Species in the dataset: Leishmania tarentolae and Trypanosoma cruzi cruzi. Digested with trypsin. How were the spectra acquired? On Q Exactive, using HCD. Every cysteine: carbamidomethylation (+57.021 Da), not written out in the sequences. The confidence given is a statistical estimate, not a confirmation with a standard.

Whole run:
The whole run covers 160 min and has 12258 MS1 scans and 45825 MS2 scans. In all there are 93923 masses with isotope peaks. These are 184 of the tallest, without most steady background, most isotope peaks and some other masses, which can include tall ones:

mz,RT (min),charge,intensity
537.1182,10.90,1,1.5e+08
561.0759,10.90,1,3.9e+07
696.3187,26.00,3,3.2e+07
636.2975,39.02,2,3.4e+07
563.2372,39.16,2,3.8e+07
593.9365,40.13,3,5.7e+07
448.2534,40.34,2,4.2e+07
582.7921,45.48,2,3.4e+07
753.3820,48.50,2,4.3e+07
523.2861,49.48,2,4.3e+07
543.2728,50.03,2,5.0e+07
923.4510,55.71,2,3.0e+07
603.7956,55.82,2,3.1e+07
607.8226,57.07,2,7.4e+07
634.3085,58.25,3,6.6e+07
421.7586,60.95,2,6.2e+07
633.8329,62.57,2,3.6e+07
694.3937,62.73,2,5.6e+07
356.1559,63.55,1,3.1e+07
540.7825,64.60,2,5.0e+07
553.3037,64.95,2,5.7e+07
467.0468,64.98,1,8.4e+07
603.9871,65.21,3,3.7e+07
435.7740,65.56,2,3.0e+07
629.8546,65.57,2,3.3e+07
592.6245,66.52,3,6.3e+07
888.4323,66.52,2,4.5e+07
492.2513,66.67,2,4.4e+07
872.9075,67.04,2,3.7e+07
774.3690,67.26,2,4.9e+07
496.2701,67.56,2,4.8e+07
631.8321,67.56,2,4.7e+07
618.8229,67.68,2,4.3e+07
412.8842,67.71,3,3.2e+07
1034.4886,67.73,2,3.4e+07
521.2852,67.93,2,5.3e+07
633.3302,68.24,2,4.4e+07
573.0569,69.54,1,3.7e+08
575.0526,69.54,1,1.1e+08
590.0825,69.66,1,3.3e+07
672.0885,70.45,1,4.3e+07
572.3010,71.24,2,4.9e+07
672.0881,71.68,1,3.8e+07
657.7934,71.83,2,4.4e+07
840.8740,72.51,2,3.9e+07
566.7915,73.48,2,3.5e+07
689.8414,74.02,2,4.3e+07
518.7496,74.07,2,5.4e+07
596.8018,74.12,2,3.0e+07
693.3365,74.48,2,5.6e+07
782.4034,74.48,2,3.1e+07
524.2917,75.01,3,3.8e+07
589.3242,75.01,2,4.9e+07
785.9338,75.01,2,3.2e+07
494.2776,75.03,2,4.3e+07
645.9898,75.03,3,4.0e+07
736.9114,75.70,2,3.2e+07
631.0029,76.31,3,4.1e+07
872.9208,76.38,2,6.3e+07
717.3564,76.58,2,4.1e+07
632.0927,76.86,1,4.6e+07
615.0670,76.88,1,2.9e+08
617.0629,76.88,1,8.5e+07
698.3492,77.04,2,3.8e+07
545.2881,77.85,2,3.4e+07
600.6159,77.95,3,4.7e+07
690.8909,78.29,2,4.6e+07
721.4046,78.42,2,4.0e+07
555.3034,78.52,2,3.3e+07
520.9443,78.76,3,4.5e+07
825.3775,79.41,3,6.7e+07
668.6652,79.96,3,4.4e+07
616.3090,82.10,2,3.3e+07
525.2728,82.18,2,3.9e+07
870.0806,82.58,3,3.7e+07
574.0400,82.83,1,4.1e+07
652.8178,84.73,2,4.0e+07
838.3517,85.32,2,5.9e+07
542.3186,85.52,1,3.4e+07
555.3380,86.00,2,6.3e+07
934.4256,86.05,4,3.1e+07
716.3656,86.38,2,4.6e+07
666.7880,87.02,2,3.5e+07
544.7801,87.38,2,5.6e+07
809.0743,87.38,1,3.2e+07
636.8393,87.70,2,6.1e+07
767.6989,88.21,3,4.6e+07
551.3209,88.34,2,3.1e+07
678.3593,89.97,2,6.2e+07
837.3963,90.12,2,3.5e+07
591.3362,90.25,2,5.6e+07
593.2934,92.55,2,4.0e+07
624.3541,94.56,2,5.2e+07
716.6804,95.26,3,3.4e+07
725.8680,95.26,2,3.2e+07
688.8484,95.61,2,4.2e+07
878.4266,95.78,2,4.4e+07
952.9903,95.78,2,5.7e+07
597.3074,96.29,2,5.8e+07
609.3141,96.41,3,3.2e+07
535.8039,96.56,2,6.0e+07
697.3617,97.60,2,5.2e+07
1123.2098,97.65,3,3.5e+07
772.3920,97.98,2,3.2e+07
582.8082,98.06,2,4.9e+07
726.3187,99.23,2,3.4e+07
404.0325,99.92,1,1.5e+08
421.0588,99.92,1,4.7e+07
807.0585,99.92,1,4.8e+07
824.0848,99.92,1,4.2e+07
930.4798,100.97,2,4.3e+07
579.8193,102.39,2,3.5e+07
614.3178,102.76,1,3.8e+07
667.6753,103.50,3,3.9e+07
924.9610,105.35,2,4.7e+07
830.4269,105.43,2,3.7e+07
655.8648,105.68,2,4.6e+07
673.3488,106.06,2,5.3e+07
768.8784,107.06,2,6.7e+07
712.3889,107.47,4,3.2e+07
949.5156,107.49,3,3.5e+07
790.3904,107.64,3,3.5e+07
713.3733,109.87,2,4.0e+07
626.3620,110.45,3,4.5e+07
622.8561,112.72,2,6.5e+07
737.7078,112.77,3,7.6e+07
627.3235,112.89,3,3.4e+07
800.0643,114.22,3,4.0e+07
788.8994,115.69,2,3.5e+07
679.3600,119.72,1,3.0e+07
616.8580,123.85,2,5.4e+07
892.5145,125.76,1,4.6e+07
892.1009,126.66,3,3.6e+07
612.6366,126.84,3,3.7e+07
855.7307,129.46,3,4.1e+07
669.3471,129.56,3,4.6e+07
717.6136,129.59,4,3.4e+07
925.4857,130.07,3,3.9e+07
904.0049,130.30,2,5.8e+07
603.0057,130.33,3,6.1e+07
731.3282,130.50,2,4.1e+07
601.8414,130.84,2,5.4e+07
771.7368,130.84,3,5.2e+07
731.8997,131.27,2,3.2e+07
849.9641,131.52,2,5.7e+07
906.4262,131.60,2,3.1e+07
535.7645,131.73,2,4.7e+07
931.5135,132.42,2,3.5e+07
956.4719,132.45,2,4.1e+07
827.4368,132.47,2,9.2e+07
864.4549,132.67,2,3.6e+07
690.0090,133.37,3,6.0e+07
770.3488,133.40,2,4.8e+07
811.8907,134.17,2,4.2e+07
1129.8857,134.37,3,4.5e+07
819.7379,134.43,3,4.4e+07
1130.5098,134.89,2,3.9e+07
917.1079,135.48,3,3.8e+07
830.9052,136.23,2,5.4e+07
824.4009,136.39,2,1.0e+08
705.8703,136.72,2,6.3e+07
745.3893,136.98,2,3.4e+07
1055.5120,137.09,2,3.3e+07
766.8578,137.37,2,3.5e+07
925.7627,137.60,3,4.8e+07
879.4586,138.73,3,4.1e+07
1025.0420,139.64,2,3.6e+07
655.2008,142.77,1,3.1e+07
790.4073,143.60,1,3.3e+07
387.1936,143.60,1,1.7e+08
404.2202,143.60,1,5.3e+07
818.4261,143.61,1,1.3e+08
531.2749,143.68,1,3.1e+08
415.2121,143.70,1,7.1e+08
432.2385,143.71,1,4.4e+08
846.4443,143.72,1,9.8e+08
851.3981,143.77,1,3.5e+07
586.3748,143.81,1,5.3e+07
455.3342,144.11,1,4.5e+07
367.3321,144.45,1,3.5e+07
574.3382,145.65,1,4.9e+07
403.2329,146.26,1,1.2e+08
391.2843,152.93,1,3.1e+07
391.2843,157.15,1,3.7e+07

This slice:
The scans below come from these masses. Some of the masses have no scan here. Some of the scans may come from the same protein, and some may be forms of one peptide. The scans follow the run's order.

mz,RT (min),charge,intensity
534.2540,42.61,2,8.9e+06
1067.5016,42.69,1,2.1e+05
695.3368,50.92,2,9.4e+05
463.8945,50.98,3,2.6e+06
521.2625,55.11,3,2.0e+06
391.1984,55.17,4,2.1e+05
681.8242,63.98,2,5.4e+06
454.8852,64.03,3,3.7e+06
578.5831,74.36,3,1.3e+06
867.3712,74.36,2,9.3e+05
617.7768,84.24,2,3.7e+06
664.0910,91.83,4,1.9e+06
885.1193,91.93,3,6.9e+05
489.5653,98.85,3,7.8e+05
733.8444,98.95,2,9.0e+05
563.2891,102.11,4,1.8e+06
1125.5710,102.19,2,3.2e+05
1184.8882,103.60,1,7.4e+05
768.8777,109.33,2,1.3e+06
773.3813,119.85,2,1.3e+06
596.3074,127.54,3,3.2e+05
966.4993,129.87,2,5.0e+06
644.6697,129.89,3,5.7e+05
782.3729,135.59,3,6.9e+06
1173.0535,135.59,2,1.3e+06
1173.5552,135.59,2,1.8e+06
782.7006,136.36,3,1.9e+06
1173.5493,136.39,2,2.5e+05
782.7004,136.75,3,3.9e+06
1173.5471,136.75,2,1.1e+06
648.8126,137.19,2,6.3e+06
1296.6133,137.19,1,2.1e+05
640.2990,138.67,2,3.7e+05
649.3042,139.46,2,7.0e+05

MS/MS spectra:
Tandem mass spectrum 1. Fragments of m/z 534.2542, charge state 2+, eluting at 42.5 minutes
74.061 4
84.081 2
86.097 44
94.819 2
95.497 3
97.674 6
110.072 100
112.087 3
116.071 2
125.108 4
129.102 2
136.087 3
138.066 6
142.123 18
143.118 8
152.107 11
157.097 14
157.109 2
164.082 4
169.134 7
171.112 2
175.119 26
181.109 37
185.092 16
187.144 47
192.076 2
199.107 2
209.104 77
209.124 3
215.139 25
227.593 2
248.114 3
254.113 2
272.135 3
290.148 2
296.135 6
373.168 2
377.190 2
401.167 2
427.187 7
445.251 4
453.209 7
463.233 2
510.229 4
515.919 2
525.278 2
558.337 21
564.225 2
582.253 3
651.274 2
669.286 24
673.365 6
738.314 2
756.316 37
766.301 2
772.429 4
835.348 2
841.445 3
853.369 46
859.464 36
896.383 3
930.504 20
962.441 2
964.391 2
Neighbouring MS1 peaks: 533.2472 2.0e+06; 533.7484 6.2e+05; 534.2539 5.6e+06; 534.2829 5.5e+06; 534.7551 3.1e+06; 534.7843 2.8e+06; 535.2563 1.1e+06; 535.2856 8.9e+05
Candidate: LTPSSEYDR, very high
Source protein: Large ribosomal subunit protein uL4m (LtaPh_1112600, A0A640KBE3)
Interpreted peaks: y_1 at 175.119; y_2 at 290.148; y_3 at 453.209; y_4 at 582.253; y_5 at 669.286; y_6 at 756.316; y_7 at 853.369; y_7^2 at 427.187; b_2 at 215.139; y_1-H2O at 157.109; y_2-H2O at 272.135; y_5-H2O at 651.274; a_2 at 187.144; internal PSSE at 401.167; imm(T) at 74.061; imm(L/I) at 86.097; imm(R-NH3) at 112.087
Apparently also in the isolation window: HASVDIGVNR (2+, m/z 534.28): b_2 at 209.104; b_3 at 296.135; y_4 at 445.251; b_5 at 510.229; y_5 at 558.337; y_6 at 673.365; y_7 at 772.429; y_8 at 859.464; y_9 at 930.504

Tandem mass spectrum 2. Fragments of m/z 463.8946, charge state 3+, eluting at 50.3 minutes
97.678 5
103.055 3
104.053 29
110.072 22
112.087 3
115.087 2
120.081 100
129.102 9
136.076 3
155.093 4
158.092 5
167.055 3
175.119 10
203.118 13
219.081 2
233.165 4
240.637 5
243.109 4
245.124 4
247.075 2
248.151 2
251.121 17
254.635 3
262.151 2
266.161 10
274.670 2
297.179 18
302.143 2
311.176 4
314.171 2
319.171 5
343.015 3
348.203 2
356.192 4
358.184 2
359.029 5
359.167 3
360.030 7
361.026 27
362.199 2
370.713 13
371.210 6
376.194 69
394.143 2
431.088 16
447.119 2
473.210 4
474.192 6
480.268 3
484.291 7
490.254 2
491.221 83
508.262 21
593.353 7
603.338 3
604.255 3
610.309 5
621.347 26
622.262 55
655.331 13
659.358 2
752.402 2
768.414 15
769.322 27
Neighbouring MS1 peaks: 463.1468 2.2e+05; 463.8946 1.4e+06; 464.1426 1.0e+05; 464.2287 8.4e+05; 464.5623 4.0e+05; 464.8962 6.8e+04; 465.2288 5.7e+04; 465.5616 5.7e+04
Candidate: HKGGGALFMDGGSR, very high
Source protein: Large ribosomal subunit protein uL4m (LtaPh_1112600, A0A640KBE3)
Interpreted peaks: y_1 at 175.119; y_2 at 262.151; y_3 at 319.171; y_4 at 376.194; y_5 at 491.221; y_6 at 622.262; b_2 at 266.161; b_6 at 508.262; b_6^2 at 254.635; b_7 at 621.347; b_7^2 at 311.176; b_8 at 768.414; y_1-NH3 at 158.092; y_2-NH3 at 245.124; y_3-NH3 at 302.143; y_4-H2O at 358.184; y_4-NH3 at 359.167; y_5-H2O at 473.210; y_5-NH3 at 474.192; y_6-H2O at 604.255; b_2-H2O at 248.151; b_6-H2O at 490.254; b_7-H2O at 603.338; a_6 at 480.268; a_7 at 593.353; internal MD-CO at 219.081; internal GGGA at 243.109; internal MD at 247.075; internal FMD at 394.143; imm(M) at 104.053; imm(H) at 110.072; imm(R-NH3) at 112.087; imm(F) at 120.081

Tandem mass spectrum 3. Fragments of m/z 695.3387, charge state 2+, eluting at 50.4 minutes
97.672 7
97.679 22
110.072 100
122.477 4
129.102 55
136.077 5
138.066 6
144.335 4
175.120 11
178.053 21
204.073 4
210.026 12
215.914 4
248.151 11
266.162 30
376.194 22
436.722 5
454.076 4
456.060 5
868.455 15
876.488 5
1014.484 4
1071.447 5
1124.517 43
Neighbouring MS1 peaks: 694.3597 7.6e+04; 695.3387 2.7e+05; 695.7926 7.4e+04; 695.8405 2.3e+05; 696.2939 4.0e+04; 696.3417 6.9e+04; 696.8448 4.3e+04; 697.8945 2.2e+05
Same neutral mass as scan 2, in a different charge state and at about the same time. The peaks in common include that scan's b_2, y_1 and y_4.
Candidate: HKGGGALFMDGGSR, low
Source protein: Large ribosomal subunit protein uL4m (LtaPh_1112600, A0A640KBE3), if the peptide is right
Interpreted peaks: y_1 at 175.120; y_4 at 376.194; y_12 at 1124.517; b_2 at 266.162; b_10 at 1014.484; b_2-H2O at 248.151; imm(H) at 110.072

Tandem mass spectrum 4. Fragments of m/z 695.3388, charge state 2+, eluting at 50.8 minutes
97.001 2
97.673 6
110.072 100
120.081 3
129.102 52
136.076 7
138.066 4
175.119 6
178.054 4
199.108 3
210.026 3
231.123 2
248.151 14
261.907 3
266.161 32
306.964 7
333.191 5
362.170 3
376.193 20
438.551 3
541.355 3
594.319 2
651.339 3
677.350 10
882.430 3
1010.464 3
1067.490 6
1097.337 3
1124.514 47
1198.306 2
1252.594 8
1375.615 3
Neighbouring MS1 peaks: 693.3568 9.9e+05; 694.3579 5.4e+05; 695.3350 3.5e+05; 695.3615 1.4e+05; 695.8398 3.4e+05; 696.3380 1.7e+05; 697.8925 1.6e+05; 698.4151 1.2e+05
The same neutral mass as scan 2, at another charge and at about the same time. The peaks in common include that scan's b_2, y_1 and y_4.
Candidate: HKGGGALFMDGGSR, very high
Source protein: Large ribosomal subunit protein uL4m (LtaPh_1112600, A0A640KBE3)
Interpreted peaks: y_1 at 175.119; y_4 at 376.193; y_10 at 1010.464; y_11 at 1067.490; y_12 at 1124.514; b_2 at 266.161; b_2-H2O at 248.151; imm(H) at 110.072; imm(F) at 120.081

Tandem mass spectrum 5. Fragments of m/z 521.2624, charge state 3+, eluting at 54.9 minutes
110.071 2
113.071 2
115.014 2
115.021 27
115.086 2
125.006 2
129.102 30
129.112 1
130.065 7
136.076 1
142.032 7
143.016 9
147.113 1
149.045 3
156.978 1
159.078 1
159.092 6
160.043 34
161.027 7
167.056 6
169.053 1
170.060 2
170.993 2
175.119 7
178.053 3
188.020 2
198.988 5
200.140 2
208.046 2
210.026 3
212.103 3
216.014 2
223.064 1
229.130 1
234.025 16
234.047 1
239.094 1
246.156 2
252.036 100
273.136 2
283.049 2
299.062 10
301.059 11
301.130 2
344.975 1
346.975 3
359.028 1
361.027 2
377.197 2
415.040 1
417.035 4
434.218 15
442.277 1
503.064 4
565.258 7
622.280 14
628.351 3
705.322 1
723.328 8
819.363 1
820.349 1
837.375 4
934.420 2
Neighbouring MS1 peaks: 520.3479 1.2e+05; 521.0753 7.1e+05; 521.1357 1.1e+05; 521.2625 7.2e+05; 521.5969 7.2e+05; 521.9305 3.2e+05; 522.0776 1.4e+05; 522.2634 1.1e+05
Candidate: AKKNWPNTGMGMAR, very high
Source protein: Large ribosomal subunit protein uL4m (LtaPh_1112600, A0A640KBE3)
Interpreted peaks: y_1 at 175.119; y_2 at 246.156; y_3 at 377.197; y_4 at 434.218; y_5 at 565.258; y_6 at 622.280; y_7 at 723.328; y_8 at 837.375; y_9 at 934.420; b_2 at 200.140; b_4 at 442.277; b_5 at 628.351; y_2-NH3 at 229.130; y_7-H2O at 705.322; y_8-H2O at 819.363; y_8-NH3 at 820.349; imm(R) at 129.112; imm(W) at 159.092

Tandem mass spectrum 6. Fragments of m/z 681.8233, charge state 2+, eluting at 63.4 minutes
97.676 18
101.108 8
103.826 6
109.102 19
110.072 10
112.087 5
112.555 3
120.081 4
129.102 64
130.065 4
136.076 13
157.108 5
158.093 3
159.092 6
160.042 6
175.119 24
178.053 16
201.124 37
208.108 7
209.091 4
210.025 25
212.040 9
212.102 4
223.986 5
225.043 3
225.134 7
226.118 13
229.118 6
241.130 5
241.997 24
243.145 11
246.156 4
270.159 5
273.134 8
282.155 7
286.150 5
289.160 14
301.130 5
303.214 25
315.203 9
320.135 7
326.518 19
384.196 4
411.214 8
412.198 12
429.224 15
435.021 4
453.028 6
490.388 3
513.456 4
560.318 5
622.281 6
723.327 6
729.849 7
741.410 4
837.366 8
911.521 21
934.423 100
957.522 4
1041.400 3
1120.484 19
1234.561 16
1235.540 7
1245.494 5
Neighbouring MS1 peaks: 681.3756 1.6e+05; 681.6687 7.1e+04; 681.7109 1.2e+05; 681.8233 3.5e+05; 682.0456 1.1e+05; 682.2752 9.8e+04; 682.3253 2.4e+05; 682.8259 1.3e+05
Against scan 5, the neutral mass is about 199.13 Da lighter. The peaks in common include scan 5's y_1, y_2, y_6, y_7, y_8 and y_9. Shifted by that mass: scan 5's b_4 to 243.145 (b_2 here), b_5 to 429.224 (b_3 here).
Candidate: KNWPNTGMGMAR, very high
Source protein: Large ribosomal subunit protein uL4m (LtaPh_1112600, A0A640KBE3)
Interpreted peaks: y_1 at 175.119; y_2 at 246.156; y_6 at 622.281; y_7 at 723.327; y_8 at 837.366; y_9 at 934.423; b_2 at 243.145; b_3 at 429.224; y_1-H2O at 157.108; y_1-NH3 at 158.093; b_2-H2O at 225.134; b_2-NH3 at 226.118; b_3-H2O at 411.214; b_3-NH3 at 412.198; a_1 at 101.108; imm(R-NH3) at 112.087; imm(W) at 159.092

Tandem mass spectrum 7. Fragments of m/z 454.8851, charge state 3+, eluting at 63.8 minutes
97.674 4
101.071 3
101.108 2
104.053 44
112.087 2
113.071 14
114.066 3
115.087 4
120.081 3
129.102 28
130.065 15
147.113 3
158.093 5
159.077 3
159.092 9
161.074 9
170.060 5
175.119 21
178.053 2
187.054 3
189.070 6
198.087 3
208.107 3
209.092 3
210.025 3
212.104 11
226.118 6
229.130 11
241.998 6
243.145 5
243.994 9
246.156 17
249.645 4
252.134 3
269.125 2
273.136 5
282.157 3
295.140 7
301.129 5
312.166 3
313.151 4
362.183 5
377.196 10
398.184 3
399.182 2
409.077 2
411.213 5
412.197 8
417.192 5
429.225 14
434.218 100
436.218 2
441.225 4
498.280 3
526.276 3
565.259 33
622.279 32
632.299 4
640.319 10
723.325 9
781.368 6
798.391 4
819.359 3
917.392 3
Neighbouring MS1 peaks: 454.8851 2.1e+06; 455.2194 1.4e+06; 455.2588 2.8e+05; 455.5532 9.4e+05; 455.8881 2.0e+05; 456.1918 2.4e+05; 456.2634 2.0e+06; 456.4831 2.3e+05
The same neutral mass as scan 6, in a different charge state and at about the same time. Recurring here: that scan's b_2, b_3, y_1, y_2, y_6 and y_7.
Candidate: KNWPNTGMGMAR, very high
Source protein: Large ribosomal subunit protein uL4m (LtaPh_1112600, A0A640KBE3)
Interpreted peaks: y_1 at 175.119; y_2 at 246.156; y_3 at 377.196; y_4 at 434.218; y_5 at 565.259; y_6 at 622.279; y_7 at 723.325; b_2 at 243.145; b_3 at 429.225; b_4 at 526.276; b_5 at 640.319; b_7 at 798.391; y_1-NH3 at 158.093; y_2-NH3 at 229.130; y_4-NH3 at 417.192; y_8-H2O at 819.359; y_9-NH3 at 917.392; b_2-NH3 at 226.118; b_2-H2O^2 at 113.071; b_3-H2O at 411.213; b_3-NH3 at 412.197; b_6-H2O^2 at 362.183; b_7-NH3 at 781.368; a_1 at 101.108; a_4 at 498.280; internal TG at 159.077; internal GM-CO at 161.074; internal GM at 189.070; internal PN at 212.104; internal NW-CO at 273.136; internal PNT-H2O at 295.140; internal NW at 301.129; internal PNT at 313.151; internal NWP at 398.184; imm(M) at 104.053; imm(R-NH3) at 112.087; imm(W) at 159.092

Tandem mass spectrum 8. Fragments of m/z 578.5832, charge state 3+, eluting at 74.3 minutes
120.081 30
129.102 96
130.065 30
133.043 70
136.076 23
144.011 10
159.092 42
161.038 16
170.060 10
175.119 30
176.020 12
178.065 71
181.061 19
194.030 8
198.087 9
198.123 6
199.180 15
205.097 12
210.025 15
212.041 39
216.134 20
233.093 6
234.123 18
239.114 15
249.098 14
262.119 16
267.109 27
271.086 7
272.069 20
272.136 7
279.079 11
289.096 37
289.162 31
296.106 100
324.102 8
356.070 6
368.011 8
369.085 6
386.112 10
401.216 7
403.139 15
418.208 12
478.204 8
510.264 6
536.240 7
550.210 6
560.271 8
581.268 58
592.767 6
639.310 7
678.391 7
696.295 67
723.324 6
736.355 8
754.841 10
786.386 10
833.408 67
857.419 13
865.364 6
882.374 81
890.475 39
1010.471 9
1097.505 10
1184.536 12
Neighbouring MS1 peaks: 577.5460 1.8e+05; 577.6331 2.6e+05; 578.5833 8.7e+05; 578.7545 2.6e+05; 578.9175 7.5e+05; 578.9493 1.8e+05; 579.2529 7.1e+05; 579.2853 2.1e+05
Candidate: CQNFSSKWDYENR, very high
Source protein: Large ribosomal subunit protein uL4m (LtaPh_1112600, A0A640KBE3)
Interpreted peaks: y_1 at 175.119; y_2 at 289.162; y_3 at 418.208; y_4 at 581.268; y_5 at 696.295; y_6 at 882.374; y_7 at 1010.471; y_8 at 1097.505; y_9 at 1184.536; y_9^2 at 592.767; y_11^2 at 723.324; b_2 at 289.096; b_3 at 403.139; b_4 at 550.210; y_2-NH3 at 272.136; b_2-H2O at 271.086; b_2-NH3 at 272.069; b_3-NH3 at 386.112; a_1 at 133.043; internal SK-H2O at 198.123; internal SK at 216.134; internal NF-CO at 234.123; internal NF at 262.119; imm(F) at 120.081; imm(Y) at 136.076; imm(W) at 159.092

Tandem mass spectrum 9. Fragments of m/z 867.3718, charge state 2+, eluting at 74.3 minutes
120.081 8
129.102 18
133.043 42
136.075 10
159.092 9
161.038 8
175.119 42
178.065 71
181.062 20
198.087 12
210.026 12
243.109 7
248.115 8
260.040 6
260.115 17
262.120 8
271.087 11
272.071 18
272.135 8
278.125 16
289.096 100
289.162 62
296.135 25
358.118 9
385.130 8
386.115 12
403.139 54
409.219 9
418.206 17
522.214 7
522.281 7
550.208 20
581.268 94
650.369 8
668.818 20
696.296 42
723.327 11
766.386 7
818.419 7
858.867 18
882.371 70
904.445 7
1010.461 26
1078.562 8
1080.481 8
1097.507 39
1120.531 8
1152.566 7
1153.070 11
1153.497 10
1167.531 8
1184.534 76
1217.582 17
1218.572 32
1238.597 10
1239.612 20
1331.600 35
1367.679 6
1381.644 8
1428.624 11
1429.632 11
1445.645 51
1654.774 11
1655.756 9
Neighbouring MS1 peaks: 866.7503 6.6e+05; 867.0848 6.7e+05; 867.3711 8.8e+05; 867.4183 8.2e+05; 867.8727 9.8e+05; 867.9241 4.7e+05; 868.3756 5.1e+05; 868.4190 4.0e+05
The same neutral mass as scan 8, in a different charge state and at about the same time. Recurring here: scan 8's y_3, y_4, y_5, y_6, y_7, y_8, y_9 and y_11^2.
Candidate: CQNFSSKWDYENR, very high
Source protein: Large ribosomal subunit protein uL4m (LtaPh_1112600, A0A640KBE3)
Interpreted peaks: y_1 at 175.119; y_2 at 289.162; y_3 at 418.206; y_4 at 581.268; y_5 at 696.296; y_6 at 882.371; y_7 at 1010.461; y_8 at 1097.507; y_9 at 1184.534; y_10 at 1331.600; y_11 at 1445.645; y_11^2 at 723.327; b_2 at 289.096; b_3 at 403.139; b_4 at 550.208; y_2-NH3 at 272.135; y_8-NH3 at 1080.481; y_11-NH3 at 1428.624; b_2-H2O at 271.087; b_2-NH3 at 272.071; b_3-H2O at 385.130; b_3-NH3 at 386.115; a_1 at 133.043; a_4 at 522.214; internal QN at 243.109; internal NF at 262.120; imm(F) at 120.081; imm(Y) at 136.075; imm(W) at 159.092; y_11-NH3+i at 1429.632
Apparently also in the isolation window: ASHPTSVHKWSYPSESNLEQASR (3+, m/z 866.75): b_3 at 296.135; y_8 at 904.445; y_10 at 1120.531; y_11 at 1217.582

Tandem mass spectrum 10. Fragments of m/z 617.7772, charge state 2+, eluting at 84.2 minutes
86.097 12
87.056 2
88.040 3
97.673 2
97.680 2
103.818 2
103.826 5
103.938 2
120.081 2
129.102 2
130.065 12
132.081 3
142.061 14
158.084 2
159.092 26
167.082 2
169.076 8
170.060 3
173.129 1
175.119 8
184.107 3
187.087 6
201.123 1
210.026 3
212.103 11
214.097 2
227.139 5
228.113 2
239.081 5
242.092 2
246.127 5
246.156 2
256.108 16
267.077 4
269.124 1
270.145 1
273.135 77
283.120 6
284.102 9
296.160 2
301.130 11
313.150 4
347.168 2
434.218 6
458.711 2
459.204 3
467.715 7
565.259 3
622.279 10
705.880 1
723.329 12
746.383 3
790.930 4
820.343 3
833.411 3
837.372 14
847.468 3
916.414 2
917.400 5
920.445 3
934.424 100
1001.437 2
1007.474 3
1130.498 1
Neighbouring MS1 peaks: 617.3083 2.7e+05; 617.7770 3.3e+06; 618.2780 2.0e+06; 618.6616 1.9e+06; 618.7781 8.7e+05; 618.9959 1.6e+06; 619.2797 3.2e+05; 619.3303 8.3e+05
Against scan 6, the neutral mass is about 128.09 Da lighter. Shared peaks include that scan's y_1, y_2, y_6, y_7, y_8 and y_9. Shifted by that mass: scan 6's b_3 to 301.130 (b_2 here).
Candidate: NWPNTGMGMAR, very high
Source protein: Large ribosomal subunit protein uL4m (LtaPh_1112600, A0A640KBE3)
Interpreted peaks: y_1 at 175.119; y_2 at 246.156; y_4 at 434.218; y_5 at 565.259; y_6 at 622.279; y_7 at 723.329; y_8 at 837.372; y_9 at 934.424; y_9^2 at 467.715; b_2 at 301.130; y_8-NH3 at 820.343; y_9-H2O at 916.414; y_9-NH3 at 917.400; y_9-H2O^2 at 458.711; y_9-NH3^2 at 459.204; b_2-H2O at 283.120; b_2-NH3 at 284.102; a_1 at 87.056; a_2 at 273.135; internal PN-CO at 184.107; internal PN at 212.103; internal PNT at 313.150; imm(W) at 159.092

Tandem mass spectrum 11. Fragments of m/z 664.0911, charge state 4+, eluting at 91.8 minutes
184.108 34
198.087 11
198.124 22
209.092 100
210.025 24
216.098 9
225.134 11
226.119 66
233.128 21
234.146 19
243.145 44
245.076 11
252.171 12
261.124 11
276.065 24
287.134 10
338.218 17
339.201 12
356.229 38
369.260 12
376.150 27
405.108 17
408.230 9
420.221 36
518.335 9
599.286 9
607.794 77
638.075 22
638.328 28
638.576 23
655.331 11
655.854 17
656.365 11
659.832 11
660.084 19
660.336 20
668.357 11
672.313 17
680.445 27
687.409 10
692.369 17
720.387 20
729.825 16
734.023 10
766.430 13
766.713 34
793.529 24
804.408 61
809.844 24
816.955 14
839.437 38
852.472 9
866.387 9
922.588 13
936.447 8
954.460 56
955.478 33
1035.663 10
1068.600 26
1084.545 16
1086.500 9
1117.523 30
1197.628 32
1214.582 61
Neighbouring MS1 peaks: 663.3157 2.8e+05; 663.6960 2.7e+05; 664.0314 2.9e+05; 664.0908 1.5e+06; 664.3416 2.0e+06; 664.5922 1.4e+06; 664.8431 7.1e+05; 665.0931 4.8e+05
Candidate: NKLVRPTLLCDEPYDFNRTSSK, very high
Source protein: Large ribosomal subunit protein uL4m (LtaPh_1112600, A0A640KBE3)
Interpreted peaks: y_2 at 234.146; y_6 at 692.369; y_7 at 839.437; y_7^2 at 420.221; y_8 at 954.460; y_9 at 1117.523; y_10 at 1214.582; y_10^2 at 607.794; y_11^2 at 672.313; y_12^2 at 729.825; y_13^2 at 809.844; y_14^2 at 866.387; y_19^3 at 766.713; y_20^3 at 804.408; b_2 at 243.145; b_3 at 356.229; b_8 at 922.588; b_9 at 1035.663; b_9^2 at 518.335; b_12^2 at 720.387; y_8-H2O at 936.447; y_10-NH3^2 at 599.286; b_2-H2O at 225.134; b_2-NH3 at 226.119; b_3-H2O at 338.218; b_3-NH3 at 339.201; precursor-NH3^4 at 659.832; internal PY-CO at 233.128; internal DE at 245.076; internal PY at 261.124; internal CD at 276.065; internal LVR at 369.260; internal PYD at 376.150; internal CDE at 405.108; precursor-NH3^4+i at 660.084; precursor-NH3^4+2i at 660.336

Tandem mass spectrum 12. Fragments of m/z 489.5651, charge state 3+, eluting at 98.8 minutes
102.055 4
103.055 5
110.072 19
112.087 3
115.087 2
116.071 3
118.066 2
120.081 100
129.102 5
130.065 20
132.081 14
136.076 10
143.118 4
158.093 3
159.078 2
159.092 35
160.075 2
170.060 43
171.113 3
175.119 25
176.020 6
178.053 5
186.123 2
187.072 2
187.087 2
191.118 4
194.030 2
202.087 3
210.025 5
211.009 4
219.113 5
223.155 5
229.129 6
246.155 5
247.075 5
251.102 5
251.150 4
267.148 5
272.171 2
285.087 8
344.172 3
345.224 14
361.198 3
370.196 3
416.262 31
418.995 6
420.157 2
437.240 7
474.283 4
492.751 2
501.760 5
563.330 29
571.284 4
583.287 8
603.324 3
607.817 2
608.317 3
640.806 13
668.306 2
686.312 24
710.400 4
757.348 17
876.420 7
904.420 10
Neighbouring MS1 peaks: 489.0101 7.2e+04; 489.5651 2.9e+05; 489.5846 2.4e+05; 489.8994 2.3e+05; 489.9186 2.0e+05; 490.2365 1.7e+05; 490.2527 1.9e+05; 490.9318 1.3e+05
Candidate: WDYENREIWR, very high
Source protein: Large ribosomal subunit protein uL4m (LtaPh_1112600, A0A640KBE3)
Interpreted peaks: y_1 at 175.119; y_2 at 361.198; y_3 at 474.283; y_4 at 603.324; y_6^2 at 437.240; y_7^2 at 501.760; y_8^2 at 583.287; y_9^2 at 640.806; y_1-NH3 at 158.093; y_2-NH3 at 344.172; y_3-NH3^2 at 229.129; y_7-H2O^2 at 492.751; imm(E) at 102.055; imm(R-NH3) at 112.087; imm(Y) at 136.076; imm(W) at 159.092

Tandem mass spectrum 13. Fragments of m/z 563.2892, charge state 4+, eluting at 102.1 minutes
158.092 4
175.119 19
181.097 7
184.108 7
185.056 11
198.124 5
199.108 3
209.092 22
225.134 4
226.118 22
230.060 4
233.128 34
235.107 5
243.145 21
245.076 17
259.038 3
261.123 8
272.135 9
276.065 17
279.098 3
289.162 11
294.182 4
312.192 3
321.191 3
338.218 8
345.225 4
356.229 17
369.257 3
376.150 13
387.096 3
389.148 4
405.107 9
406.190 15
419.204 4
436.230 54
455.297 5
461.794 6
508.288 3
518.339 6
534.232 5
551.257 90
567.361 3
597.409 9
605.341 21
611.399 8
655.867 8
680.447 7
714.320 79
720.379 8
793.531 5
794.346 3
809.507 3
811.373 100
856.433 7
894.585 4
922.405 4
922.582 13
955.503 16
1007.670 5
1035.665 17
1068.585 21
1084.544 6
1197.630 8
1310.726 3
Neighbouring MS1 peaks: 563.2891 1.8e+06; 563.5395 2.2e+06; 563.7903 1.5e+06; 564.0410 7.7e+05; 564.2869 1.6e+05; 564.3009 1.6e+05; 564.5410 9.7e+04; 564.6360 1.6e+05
Relative to scan 11, the neutral mass is about 403.21 Da lighter. Shared peaks include scan 11's b_2, b_3, b_8, b_9 and b_9^2. Shifted by that mass: that scan's y_6 to 289.162 (y_2 here), y_7 to 436.230 (y_3 here), y_8 to 551.257 (y_4 here), y_9 to 714.320 (y_5 here), y_10 to 811.373 (y_6 here).
Candidate: NKLVRPTLLCDEPYDFNR, very high
Source protein: Large ribosomal subunit protein uL4m (LtaPh_1112600, A0A640KBE3)
Interpreted peaks: y_1 at 175.119; y_2 at 289.162; y_3 at 436.230; y_4 at 551.257; y_5 at 714.320; y_6 at 811.373; y_6^2 at 406.190; b_2 at 243.145; b_3 at 356.229; b_4 at 455.297; b_5 at 611.399; b_8 at 922.582; b_8^2 at 461.794; b_9 at 1035.665; b_9^2 at 518.339; b_11 at 1310.726; b_11^2 at 655.867; y_1-NH3 at 158.092; y_2-NH3 at 272.135; y_3-NH3 at 419.204; y_4-NH3 at 534.232; y_6-NH3 at 794.346; y_7-H2O at 922.405; b_2-H2O at 225.134; b_2-NH3 at 226.118; b_3-H2O at 338.218; a_8 at 894.585; a_9 at 1007.670; internal PT-H2O at 181.097; internal PT at 199.108; internal PY-CO at 233.128; internal DE at 245.076; internal PY at 261.123; internal CD at 276.065; internal YD at 279.098; internal PTL-H2O at 294.182; internal PTL at 312.192; internal PYD at 376.150; internal CDE-H2O at 387.096; internal LCD at 389.148; internal CDE at 405.107

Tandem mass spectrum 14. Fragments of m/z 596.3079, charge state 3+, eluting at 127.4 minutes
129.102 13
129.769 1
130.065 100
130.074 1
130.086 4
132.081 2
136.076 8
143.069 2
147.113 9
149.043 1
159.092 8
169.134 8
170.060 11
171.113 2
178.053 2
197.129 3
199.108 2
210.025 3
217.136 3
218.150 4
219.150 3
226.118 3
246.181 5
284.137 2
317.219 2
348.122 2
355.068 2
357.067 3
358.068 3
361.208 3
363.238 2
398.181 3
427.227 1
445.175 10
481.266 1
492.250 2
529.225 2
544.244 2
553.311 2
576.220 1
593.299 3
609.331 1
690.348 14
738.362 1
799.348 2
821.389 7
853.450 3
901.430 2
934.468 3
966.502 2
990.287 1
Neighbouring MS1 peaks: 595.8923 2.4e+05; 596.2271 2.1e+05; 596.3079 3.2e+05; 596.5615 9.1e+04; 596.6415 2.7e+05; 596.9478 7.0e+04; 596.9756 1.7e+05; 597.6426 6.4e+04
Candidate: PVKPWNMLMPTMDVK, very high
Source protein: Large ribosomal subunit protein uL4m (LtaPh_1112600, A0A640KBE3)
Interpreted peaks: y_1 at 147.113; y_2 at 246.181; y_3 at 361.208; y_4 at 492.250; y_5 at 593.299; y_6 at 690.348; y_7 at 821.389; y_8 at 934.468; b_2 at 197.129; b_7 at 853.450; b_7^2 at 427.227; y_1-H2O at 129.102; y_1-NH3 at 130.086; a_2 at 169.134; internal TMD at 348.122; internal PWN at 398.181; internal PTMD at 445.175; internal PWNM at 529.225; internal PTMDV at 544.244; imm(W) at 159.092

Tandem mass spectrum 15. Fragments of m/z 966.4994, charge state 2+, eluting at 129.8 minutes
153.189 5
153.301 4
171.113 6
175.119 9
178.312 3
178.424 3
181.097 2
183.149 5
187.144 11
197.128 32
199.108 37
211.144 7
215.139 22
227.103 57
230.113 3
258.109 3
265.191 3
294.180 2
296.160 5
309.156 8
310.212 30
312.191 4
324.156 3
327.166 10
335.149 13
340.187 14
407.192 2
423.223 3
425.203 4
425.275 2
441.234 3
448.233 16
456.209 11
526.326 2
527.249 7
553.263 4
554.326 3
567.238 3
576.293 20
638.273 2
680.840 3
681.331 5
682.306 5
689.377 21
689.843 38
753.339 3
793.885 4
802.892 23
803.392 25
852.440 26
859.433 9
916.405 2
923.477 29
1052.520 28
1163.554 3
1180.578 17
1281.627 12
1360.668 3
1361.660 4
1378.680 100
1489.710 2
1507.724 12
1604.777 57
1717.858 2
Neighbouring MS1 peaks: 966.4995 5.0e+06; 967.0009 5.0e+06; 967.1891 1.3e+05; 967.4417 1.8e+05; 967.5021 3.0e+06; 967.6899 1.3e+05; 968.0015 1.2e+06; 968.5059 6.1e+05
Candidate: LTLPEPTQEAYLQLCR, very high
Source protein: Large ribosomal subunit protein uL4m (LtaPh_1112600, A0A640KBE3)
Interpreted peaks: y_1 at 175.119; y_2 at 335.149; y_3 at 448.233; y_4 at 576.293; y_5 at 689.377; y_6 at 852.440; y_7 at 923.477; y_8 at 1052.520; y_9 at 1180.578; y_10 at 1281.627; y_11 at 1378.680; y_11^2 at 689.843; y_12 at 1507.724; y_13 at 1604.777; y_13^2 at 802.892; y_14 at 1717.858; y_14^2 at 859.433; b_2 at 215.139; b_4 at 425.275; y_9-NH3 at 1163.554; y_11-H2O at 1360.668; y_11-NH3 at 1361.660; y_11-H2O^2 at 680.840; y_11-NH3^2 at 681.331; y_12-H2O at 1489.710; y_13-H2O^2 at 793.885; b_2-H2O at 197.128; b_3-H2O at 310.212; a_2 at 187.144; internal PT-CO at 171.113; internal PT-H2O at 181.097; internal LP-CO at 183.149; internal PT at 199.108; internal LP at 211.144; internal PE at 227.103; internal TQ at 230.113; internal QE at 258.109; internal TLP-H2O at 294.180; internal PTQ-H2O at 309.156; internal TLP at 312.191; internal PEP at 324.156; internal PTQ at 327.166; internal LPE at 340.187; internal PEPT at 425.203; internal TLPE at 441.234; internal EPTQ at 456.209; internal PTQEA at 527.249; internal PEPTQ at 553.263; internal PEPTQE at 682.306; y_13^2+i at 803.392

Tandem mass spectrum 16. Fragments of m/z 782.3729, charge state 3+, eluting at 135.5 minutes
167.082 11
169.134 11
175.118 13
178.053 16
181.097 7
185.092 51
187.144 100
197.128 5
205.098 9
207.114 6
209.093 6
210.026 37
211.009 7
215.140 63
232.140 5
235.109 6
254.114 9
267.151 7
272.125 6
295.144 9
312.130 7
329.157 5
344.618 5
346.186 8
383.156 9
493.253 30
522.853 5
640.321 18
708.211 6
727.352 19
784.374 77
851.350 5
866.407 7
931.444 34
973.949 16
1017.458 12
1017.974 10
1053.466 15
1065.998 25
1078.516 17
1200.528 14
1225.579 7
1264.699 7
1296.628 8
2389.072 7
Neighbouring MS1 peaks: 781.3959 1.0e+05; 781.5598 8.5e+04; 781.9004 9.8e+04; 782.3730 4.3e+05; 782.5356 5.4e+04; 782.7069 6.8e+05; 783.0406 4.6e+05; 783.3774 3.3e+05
Relative to scan 1, this peptide measures about 1277.60 Da heavier. The peaks in common include that scan's b_2 and y_1. Shifted by that mass, divided by the ion's charge: that scan's y_7^2 to 1065.998 (y_18^2 here).
Candidate: LTPSSEYDRAFFFGSFFNGR, very high
Source protein: Large ribosomal subunit protein uL4m (LtaPh_1112600, A0A640KBE3)
Interpreted peaks: y_1 at 175.118; y_2 at 232.140; y_3 at 346.186; y_4 at 493.253; y_5 at 640.321; y_6 at 727.352; y_7 at 784.374; y_8 at 931.444; y_9 at 1078.516; y_10 at 1225.579; y_11 at 1296.628; y_16^2 at 973.949; y_17^2 at 1017.458; y_18^2 at 1065.998; b_2 at 215.140; y_3-NH3 at 329.157; b_2-H2O at 197.128; a_2 at 187.144; internal PS-H2O at 167.082; internal PS at 185.092; internal FG at 205.098; internal SF-CO at 207.114; internal SF at 235.109; internal PSS-H2O at 254.114; internal FF-CO at 267.151; internal PSS at 272.125; internal FF at 295.144

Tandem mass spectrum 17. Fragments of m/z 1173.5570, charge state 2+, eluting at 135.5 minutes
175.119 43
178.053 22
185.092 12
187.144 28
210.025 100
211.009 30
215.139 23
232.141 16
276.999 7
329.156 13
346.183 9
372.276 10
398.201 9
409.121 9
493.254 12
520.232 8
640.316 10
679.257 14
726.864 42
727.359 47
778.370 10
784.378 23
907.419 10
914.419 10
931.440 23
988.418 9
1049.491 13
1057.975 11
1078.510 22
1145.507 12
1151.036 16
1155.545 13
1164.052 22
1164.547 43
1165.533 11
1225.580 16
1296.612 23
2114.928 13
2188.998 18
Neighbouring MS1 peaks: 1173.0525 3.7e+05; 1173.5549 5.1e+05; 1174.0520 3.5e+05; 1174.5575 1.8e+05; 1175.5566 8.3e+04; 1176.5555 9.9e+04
Candidate: LTPSSEYDRAFFFGSFFNGR picked at isotope +1, very high
Source protein: Large ribosomal subunit protein uL4m (LtaPh_1112600, A0A640KBE3)
Interpreted peaks: y_1 at 175.119; y_2 at 232.141; y_3 at 346.183; y_4 at 493.254; y_5 at 640.316; y_6 at 727.359; y_7 at 784.378; y_8 at 931.440; y_9 at 1078.510; y_10 at 1225.580; y_11 at 1296.612; y_12^2 at 726.864; b_2 at 215.139; b_7 at 778.370; b_9 at 1049.491; y_3-NH3 at 329.156; y_8-NH3 at 914.419; a_2 at 187.144; precursor-H2O^2 at 1164.052; precursor-NH3^2 at 1164.547; internal PS at 185.092; internal PSSEYD at 679.257

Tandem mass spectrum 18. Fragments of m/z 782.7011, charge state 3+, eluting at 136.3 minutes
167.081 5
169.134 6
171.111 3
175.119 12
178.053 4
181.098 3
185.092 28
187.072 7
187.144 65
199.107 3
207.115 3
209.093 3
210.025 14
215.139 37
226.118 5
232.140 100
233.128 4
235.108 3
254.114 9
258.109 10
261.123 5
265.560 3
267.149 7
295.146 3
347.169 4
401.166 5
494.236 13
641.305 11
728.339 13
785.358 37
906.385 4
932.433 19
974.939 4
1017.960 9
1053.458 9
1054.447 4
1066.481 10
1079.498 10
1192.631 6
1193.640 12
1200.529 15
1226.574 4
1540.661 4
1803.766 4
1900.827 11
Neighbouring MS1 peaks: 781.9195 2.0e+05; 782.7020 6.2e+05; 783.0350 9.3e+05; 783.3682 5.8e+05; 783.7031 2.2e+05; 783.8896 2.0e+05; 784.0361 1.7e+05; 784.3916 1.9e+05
Relative to scan 16, this peptide measures about 0.98 Da heavier. Shared peaks include scan 16's b_2, y_1 and y_2. Moved by the same mass: that scan's y_3 to 347.169, y_4 to 494.236, y_5 to 641.305, y_6 to 728.339, y_7 to 785.358.
Candidate: LTPSSEYDRAFFFGSFFN[+0.9840]GR, very high
Source protein: Large ribosomal subunit protein uL4m (LtaPh_1112600, A0A640KBE3)
Interpreted peaks: y_1 at 175.119; y_2 at 232.140; y_3 at 347.169; y_4 at 494.236; y_5 at 641.305; y_6 at 728.339; y_7 at 785.358; y_8 at 932.433; y_9 at 1079.498; y_10 at 1226.574; y_17^2 at 1017.960; y_18^2 at 1066.481; b_2 at 215.139; a_2 at 187.144; internal PS-H2O at 167.081; internal TP-CO at 171.111; internal TP-H2O at 181.098; internal PS at 185.092; internal TP at 199.107; internal SF-CO at 207.115; internal SF at 235.108; internal FF-CO at 267.149; internal FF at 295.146; internal PSSE at 401.166

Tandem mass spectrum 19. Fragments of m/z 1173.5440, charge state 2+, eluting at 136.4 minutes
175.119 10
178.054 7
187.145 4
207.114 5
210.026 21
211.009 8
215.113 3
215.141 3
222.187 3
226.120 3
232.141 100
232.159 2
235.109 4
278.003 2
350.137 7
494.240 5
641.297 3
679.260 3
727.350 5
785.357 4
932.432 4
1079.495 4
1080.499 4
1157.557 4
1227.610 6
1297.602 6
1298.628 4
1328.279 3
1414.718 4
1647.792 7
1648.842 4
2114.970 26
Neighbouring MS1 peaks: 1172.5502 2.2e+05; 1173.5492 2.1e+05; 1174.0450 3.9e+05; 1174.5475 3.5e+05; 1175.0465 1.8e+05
Same neutral mass as scan 18, in a different charge state and at about the same time. Recurring here: scan 18's b_2, y_1, y_2, y_4, y_5, y_7, y_8 and y_9.
Candidate: LTPSSEYDRAFFFGSFFN[+0.9840]GR, very high
Source protein: Large ribosomal subunit protein uL4m (LtaPh_1112600, A0A640KBE3)
Interpreted peaks: y_1 at 175.119; y_2 at 232.141; y_4 at 494.240; y_5 at 641.297; y_7 at 785.357; y_8 at 932.432; y_9 at 1079.495; y_11 at 1297.602; y_12^2 at 727.350; b_2 at 215.141; b_18 at 2114.970; y_2-NH3 at 215.113; a_2 at 187.145; internal SF-CO at 207.114; internal SF at 235.109; internal PSSEYD at 679.260; y_9+i at 1080.499

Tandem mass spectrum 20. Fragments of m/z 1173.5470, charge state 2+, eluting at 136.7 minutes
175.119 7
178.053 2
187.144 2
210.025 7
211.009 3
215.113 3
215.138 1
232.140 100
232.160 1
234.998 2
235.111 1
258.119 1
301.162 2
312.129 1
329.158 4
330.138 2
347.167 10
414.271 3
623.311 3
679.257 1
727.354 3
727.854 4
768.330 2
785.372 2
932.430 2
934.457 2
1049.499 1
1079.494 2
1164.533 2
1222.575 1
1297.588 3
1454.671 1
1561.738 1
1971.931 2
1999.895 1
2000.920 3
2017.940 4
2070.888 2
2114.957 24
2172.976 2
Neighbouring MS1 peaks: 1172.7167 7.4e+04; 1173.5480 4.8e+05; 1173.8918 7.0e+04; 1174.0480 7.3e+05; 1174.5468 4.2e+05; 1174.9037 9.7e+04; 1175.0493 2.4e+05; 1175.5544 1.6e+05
Same neutral mass as scan 18, at another charge and at about the same time. Recurring here: that scan's b_2, y_1, y_2, y_3, y_7, y_8 and y_9.
Candidate: LTPSSEYDRAFFFGSFFN[+0.9840]GR, high
Source protein: Large ribosomal subunit protein uL4m (LtaPh_1112600, A0A640KBE3)
Interpreted peaks: y_1 at 175.119; y_2 at 232.140; y_3 at 347.167; y_7 at 785.372; y_8 at 932.430; y_9 at 1079.494; y_11 at 1297.588; y_12^2 at 727.354; b_2 at 215.138; b_9 at 1049.499; b_13 at 1561.738; b_17 at 1999.895; b_18 at 2114.957; y_2-NH3 at 215.113; y_3-H2O at 329.158; y_3-NH3 at 330.138; y_7-NH3 at 768.330; a_2 at 187.144; a_17 at 1971.931; precursor-H2O^2 at 1164.533; internal PSSEYD at 679.257; y_12^2+i at 727.854

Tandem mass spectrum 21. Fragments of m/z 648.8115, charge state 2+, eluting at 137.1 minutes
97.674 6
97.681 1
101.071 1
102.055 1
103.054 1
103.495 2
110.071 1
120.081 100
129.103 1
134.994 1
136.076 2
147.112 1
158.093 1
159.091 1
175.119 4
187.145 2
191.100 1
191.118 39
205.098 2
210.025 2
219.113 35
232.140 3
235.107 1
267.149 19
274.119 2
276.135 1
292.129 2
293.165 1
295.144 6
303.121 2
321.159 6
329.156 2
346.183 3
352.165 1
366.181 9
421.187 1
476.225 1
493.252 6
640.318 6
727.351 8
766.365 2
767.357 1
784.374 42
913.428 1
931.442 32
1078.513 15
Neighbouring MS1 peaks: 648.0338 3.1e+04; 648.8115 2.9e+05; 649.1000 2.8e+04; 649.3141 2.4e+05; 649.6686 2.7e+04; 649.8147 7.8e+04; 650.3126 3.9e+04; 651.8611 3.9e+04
Against scan 16, this peptide measures about 1048.49 Da lighter. Recurring here: scan 16's y_2, y_3, y_4, y_5, y_6, y_7, y_8 and y_9.
Candidate: AFFFGSFFNGR, very high
Source protein: Large ribosomal subunit protein uL4m (LtaPh_1112600, A0A640KBE3)
Interpreted peaks: y_1 at 175.119; y_2 at 232.140; y_3 at 346.183; y_4 at 493.252; y_5 at 640.318; y_6 at 727.351; y_7 at 784.374; y_8 at 931.442; y_9 at 1078.513; b_2 at 219.113; b_3 at 366.181; y_1-NH3 at 158.093; y_3-NH3 at 329.156; y_4-NH3 at 476.225; y_7-H2O at 766.365; y_8-H2O at 913.428; a_2 at 191.118; internal FG at 205.098; internal SF at 235.107; internal FF-CO at 267.149; internal FGS-H2O at 274.119; internal FGS at 292.129; internal FF at 295.144; internal FFG at 352.165; imm(F) at 120.081

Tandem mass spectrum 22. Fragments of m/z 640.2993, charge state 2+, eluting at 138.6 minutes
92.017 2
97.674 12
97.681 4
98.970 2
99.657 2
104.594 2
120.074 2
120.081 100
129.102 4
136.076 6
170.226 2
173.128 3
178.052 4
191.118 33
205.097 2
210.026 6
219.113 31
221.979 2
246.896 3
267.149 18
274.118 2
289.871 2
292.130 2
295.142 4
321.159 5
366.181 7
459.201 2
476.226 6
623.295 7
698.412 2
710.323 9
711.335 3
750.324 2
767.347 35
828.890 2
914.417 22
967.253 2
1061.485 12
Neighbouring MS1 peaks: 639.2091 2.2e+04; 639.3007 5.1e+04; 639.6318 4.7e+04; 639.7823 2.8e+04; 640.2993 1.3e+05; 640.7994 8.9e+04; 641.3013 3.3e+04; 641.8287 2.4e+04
Compared with scan 21, the neutral mass is about 17.02 Da lighter. Shared peaks include scan 21's b_2 and b_3. Moved by the same mass: scan 21's y_4 to 476.226, y_5 to 623.295, y_6 to 710.323, y_7 to 767.347, y_8 to 914.417.
Candidate: AFFFGSFFN[-17.0265]GR, moderate
Source protein: Large ribosomal subunit protein uL4m (LtaPh_1112600, A0A640KBE3), if the peptide is right
Interpreted peaks: y_4 at 476.226; y_5 at 623.295; y_6 at 710.323; y_7 at 767.347; y_8 at 914.417; y_9 at 1061.485; b_2 at 219.113; b_3 at 366.181; y_4-NH3 at 459.201; y_7-NH3 at 750.324; a_2 at 191.118; internal FG at 205.097; internal FF-CO at 267.149; internal FGS-H2O at 274.118; internal FGS at 292.130; internal FF at 295.142; imm(F) at 120.081

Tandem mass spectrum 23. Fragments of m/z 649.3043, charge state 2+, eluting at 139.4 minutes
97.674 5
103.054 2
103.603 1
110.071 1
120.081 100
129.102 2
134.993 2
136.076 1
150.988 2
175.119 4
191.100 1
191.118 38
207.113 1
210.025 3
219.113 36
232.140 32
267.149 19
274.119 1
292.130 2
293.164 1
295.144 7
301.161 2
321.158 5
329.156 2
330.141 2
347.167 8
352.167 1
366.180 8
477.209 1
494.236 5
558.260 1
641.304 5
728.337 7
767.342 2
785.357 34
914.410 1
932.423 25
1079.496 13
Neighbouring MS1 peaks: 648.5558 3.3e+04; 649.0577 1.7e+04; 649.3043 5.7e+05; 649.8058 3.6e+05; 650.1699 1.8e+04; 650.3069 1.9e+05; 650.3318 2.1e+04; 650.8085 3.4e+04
Relative to scan 21, this peptide measures about 0.99 Da heavier. The peaks in common include scan 21's b_2, b_3, y_1 and y_2. Shifted by that mass: that scan's y_3 to 347.167, y_4 to 494.236, y_5 to 641.304, y_6 to 728.337, y_7 to 785.357.
Candidate: AFFFGSFFN[+0.9840]GR, very high
Source protein: Large ribosomal subunit protein uL4m (LtaPh_1112600, A0A640KBE3)
Interpreted peaks: y_1 at 175.119; y_2 at 232.140; y_3 at 347.167; y_4 at 494.236; y_5 at 641.304; y_5^2 at 321.158; y_6 at 728.337; y_7 at 785.357; y_8 at 932.423; y_9 at 1079.496; b_2 at 219.113; b_3 at 366.180; y_3-H2O at 329.156; y_3-NH3 at 330.141; y_4-NH3 at 477.209; y_7-H2O at 767.342; y_8-H2O at 914.410; a_2 at 191.118; internal FF-CO at 267.149; internal FGS-H2O at 274.119; internal FGS at 292.130; internal FF at 295.144; internal FFG at 352.167; imm(F) at 120.081

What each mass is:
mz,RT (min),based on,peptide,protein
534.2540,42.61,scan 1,LTPSSEYDR,Large ribosomal subunit protein uL4m (A0A640KBE3)
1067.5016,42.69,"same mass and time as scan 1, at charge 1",LTPSSEYDR,Large ribosomal subunit protein uL4m (A0A640KBE3)
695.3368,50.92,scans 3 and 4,HKGGGALFMDGGSR,Large ribosomal subunit protein uL4m (A0A640KBE3)
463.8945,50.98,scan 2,HKGGGALFMDGGSR,Large ribosomal subunit protein uL4m (A0A640KBE3)
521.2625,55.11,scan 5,AKKNWPNTGMGMAR,Large ribosomal subunit protein uL4m (A0A640KBE3)
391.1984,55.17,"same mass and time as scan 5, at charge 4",AKKNWPNTGMGMAR,Large ribosomal subunit protein uL4m (A0A640KBE3)
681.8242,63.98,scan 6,KNWPNTGMGMAR,Large ribosomal subunit protein uL4m (A0A640KBE3)
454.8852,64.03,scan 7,KNWPNTGMGMAR,Large ribosomal subunit protein uL4m (A0A640KBE3)
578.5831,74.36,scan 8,CQNFSSKWDYENR,Large ribosomal subunit protein uL4m (A0A640KBE3)
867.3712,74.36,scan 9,CQNFSSKWDYENR,Large ribosomal subunit protein uL4m (A0A640KBE3)
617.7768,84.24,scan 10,NWPNTGMGMAR,Large ribosomal subunit protein uL4m (A0A640KBE3)
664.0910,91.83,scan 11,NKLVRPTLLCDEPYDFNRTSSK,Large ribosomal subunit protein uL4m (A0A640KBE3)
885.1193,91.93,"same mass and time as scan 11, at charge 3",NKLVRPTLLCDEPYDFNRTSSK,Large ribosomal subunit protein uL4m (A0A640KBE3)
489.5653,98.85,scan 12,WDYENREIWR,Large ribosomal subunit protein uL4m (A0A640KBE3)
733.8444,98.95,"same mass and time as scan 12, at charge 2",WDYENREIWR,Large ribosomal subunit protein uL4m (A0A640KBE3)
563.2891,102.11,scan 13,NKLVRPTLLCDEPYDFNR,Large ribosomal subunit protein uL4m (A0A640KBE3)
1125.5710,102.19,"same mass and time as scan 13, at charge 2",NKLVRPTLLCDEPYDFNR,Large ribosomal subunit protein uL4m (A0A640KBE3)
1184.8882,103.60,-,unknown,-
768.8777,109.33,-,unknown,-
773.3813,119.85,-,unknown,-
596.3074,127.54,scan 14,PVKPWNMLMPTMDVK,Large ribosomal subunit protein uL4m (A0A640KBE3)
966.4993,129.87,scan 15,LTLPEPTQEAYLQLCR,Large ribosomal subunit protein uL4m (A0A640KBE3)
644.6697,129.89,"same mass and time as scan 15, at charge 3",LTLPEPTQEAYLQLCR,Large ribosomal subunit protein uL4m (A0A640KBE3)
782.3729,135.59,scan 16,LTPSSEYDRAFFFGSFFNGR,Large ribosomal subunit protein uL4m (A0A640KBE3)
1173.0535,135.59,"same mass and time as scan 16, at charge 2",LTPSSEYDRAFFFGSFFNGR,Large ribosomal subunit protein uL4m (A0A640KBE3)
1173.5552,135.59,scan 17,LTPSSEYDRAFFFGSFFNGR picked at isotope +1,Large ribosomal subunit protein uL4m (A0A640KBE3)
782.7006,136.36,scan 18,LTPSSEYDRAFFFGSFFN[+0.9840]GR,Large ribosomal subunit protein uL4m (A0A640KBE3)
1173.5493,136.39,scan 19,LTPSSEYDRAFFFGSFFN[+0.9840]GR,Large ribosomal subunit protein uL4m (A0A640KBE3)
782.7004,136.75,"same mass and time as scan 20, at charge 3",LTPSSEYDRAFFFGSFFN[+0.9840]GR,Large ribosomal subunit protein uL4m (A0A640KBE3)
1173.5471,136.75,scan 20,LTPSSEYDRAFFFGSFFN[+0.9840]GR,Large ribosomal subunit protein uL4m (A0A640KBE3)
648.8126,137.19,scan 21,AFFFGSFFNGR,Large ribosomal subunit protein uL4m (A0A640KBE3)
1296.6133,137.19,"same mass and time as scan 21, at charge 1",AFFFGSFFNGR,Large ribosomal subunit protein uL4m (A0A640KBE3)
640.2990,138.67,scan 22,AFFFGSFFN[-17.0265]GR (uncertain),"Large ribosomal subunit protein uL4m (A0A640KBE3), if the peptide is right"
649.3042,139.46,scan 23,AFFFGSFFN[+0.9840]GR,Large ribosomal subunit protein uL4m (A0A640KBE3)

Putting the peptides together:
- Scans 1, 2, 4, 5, 6, 7, 8, 9, 10, 11, 12, 13, 14, 15, 16, 17, 18, 19, 20, 21 and 23: 13 peptides of Large ribosomal subunit protein uL4m (LtaPh_1112600, A0A640KBE3). These scans cover residues 154-170, 172-185, 202-216, 241-256 and 264-319 of its 458 residues. Scans 3 and 22 may belong here too.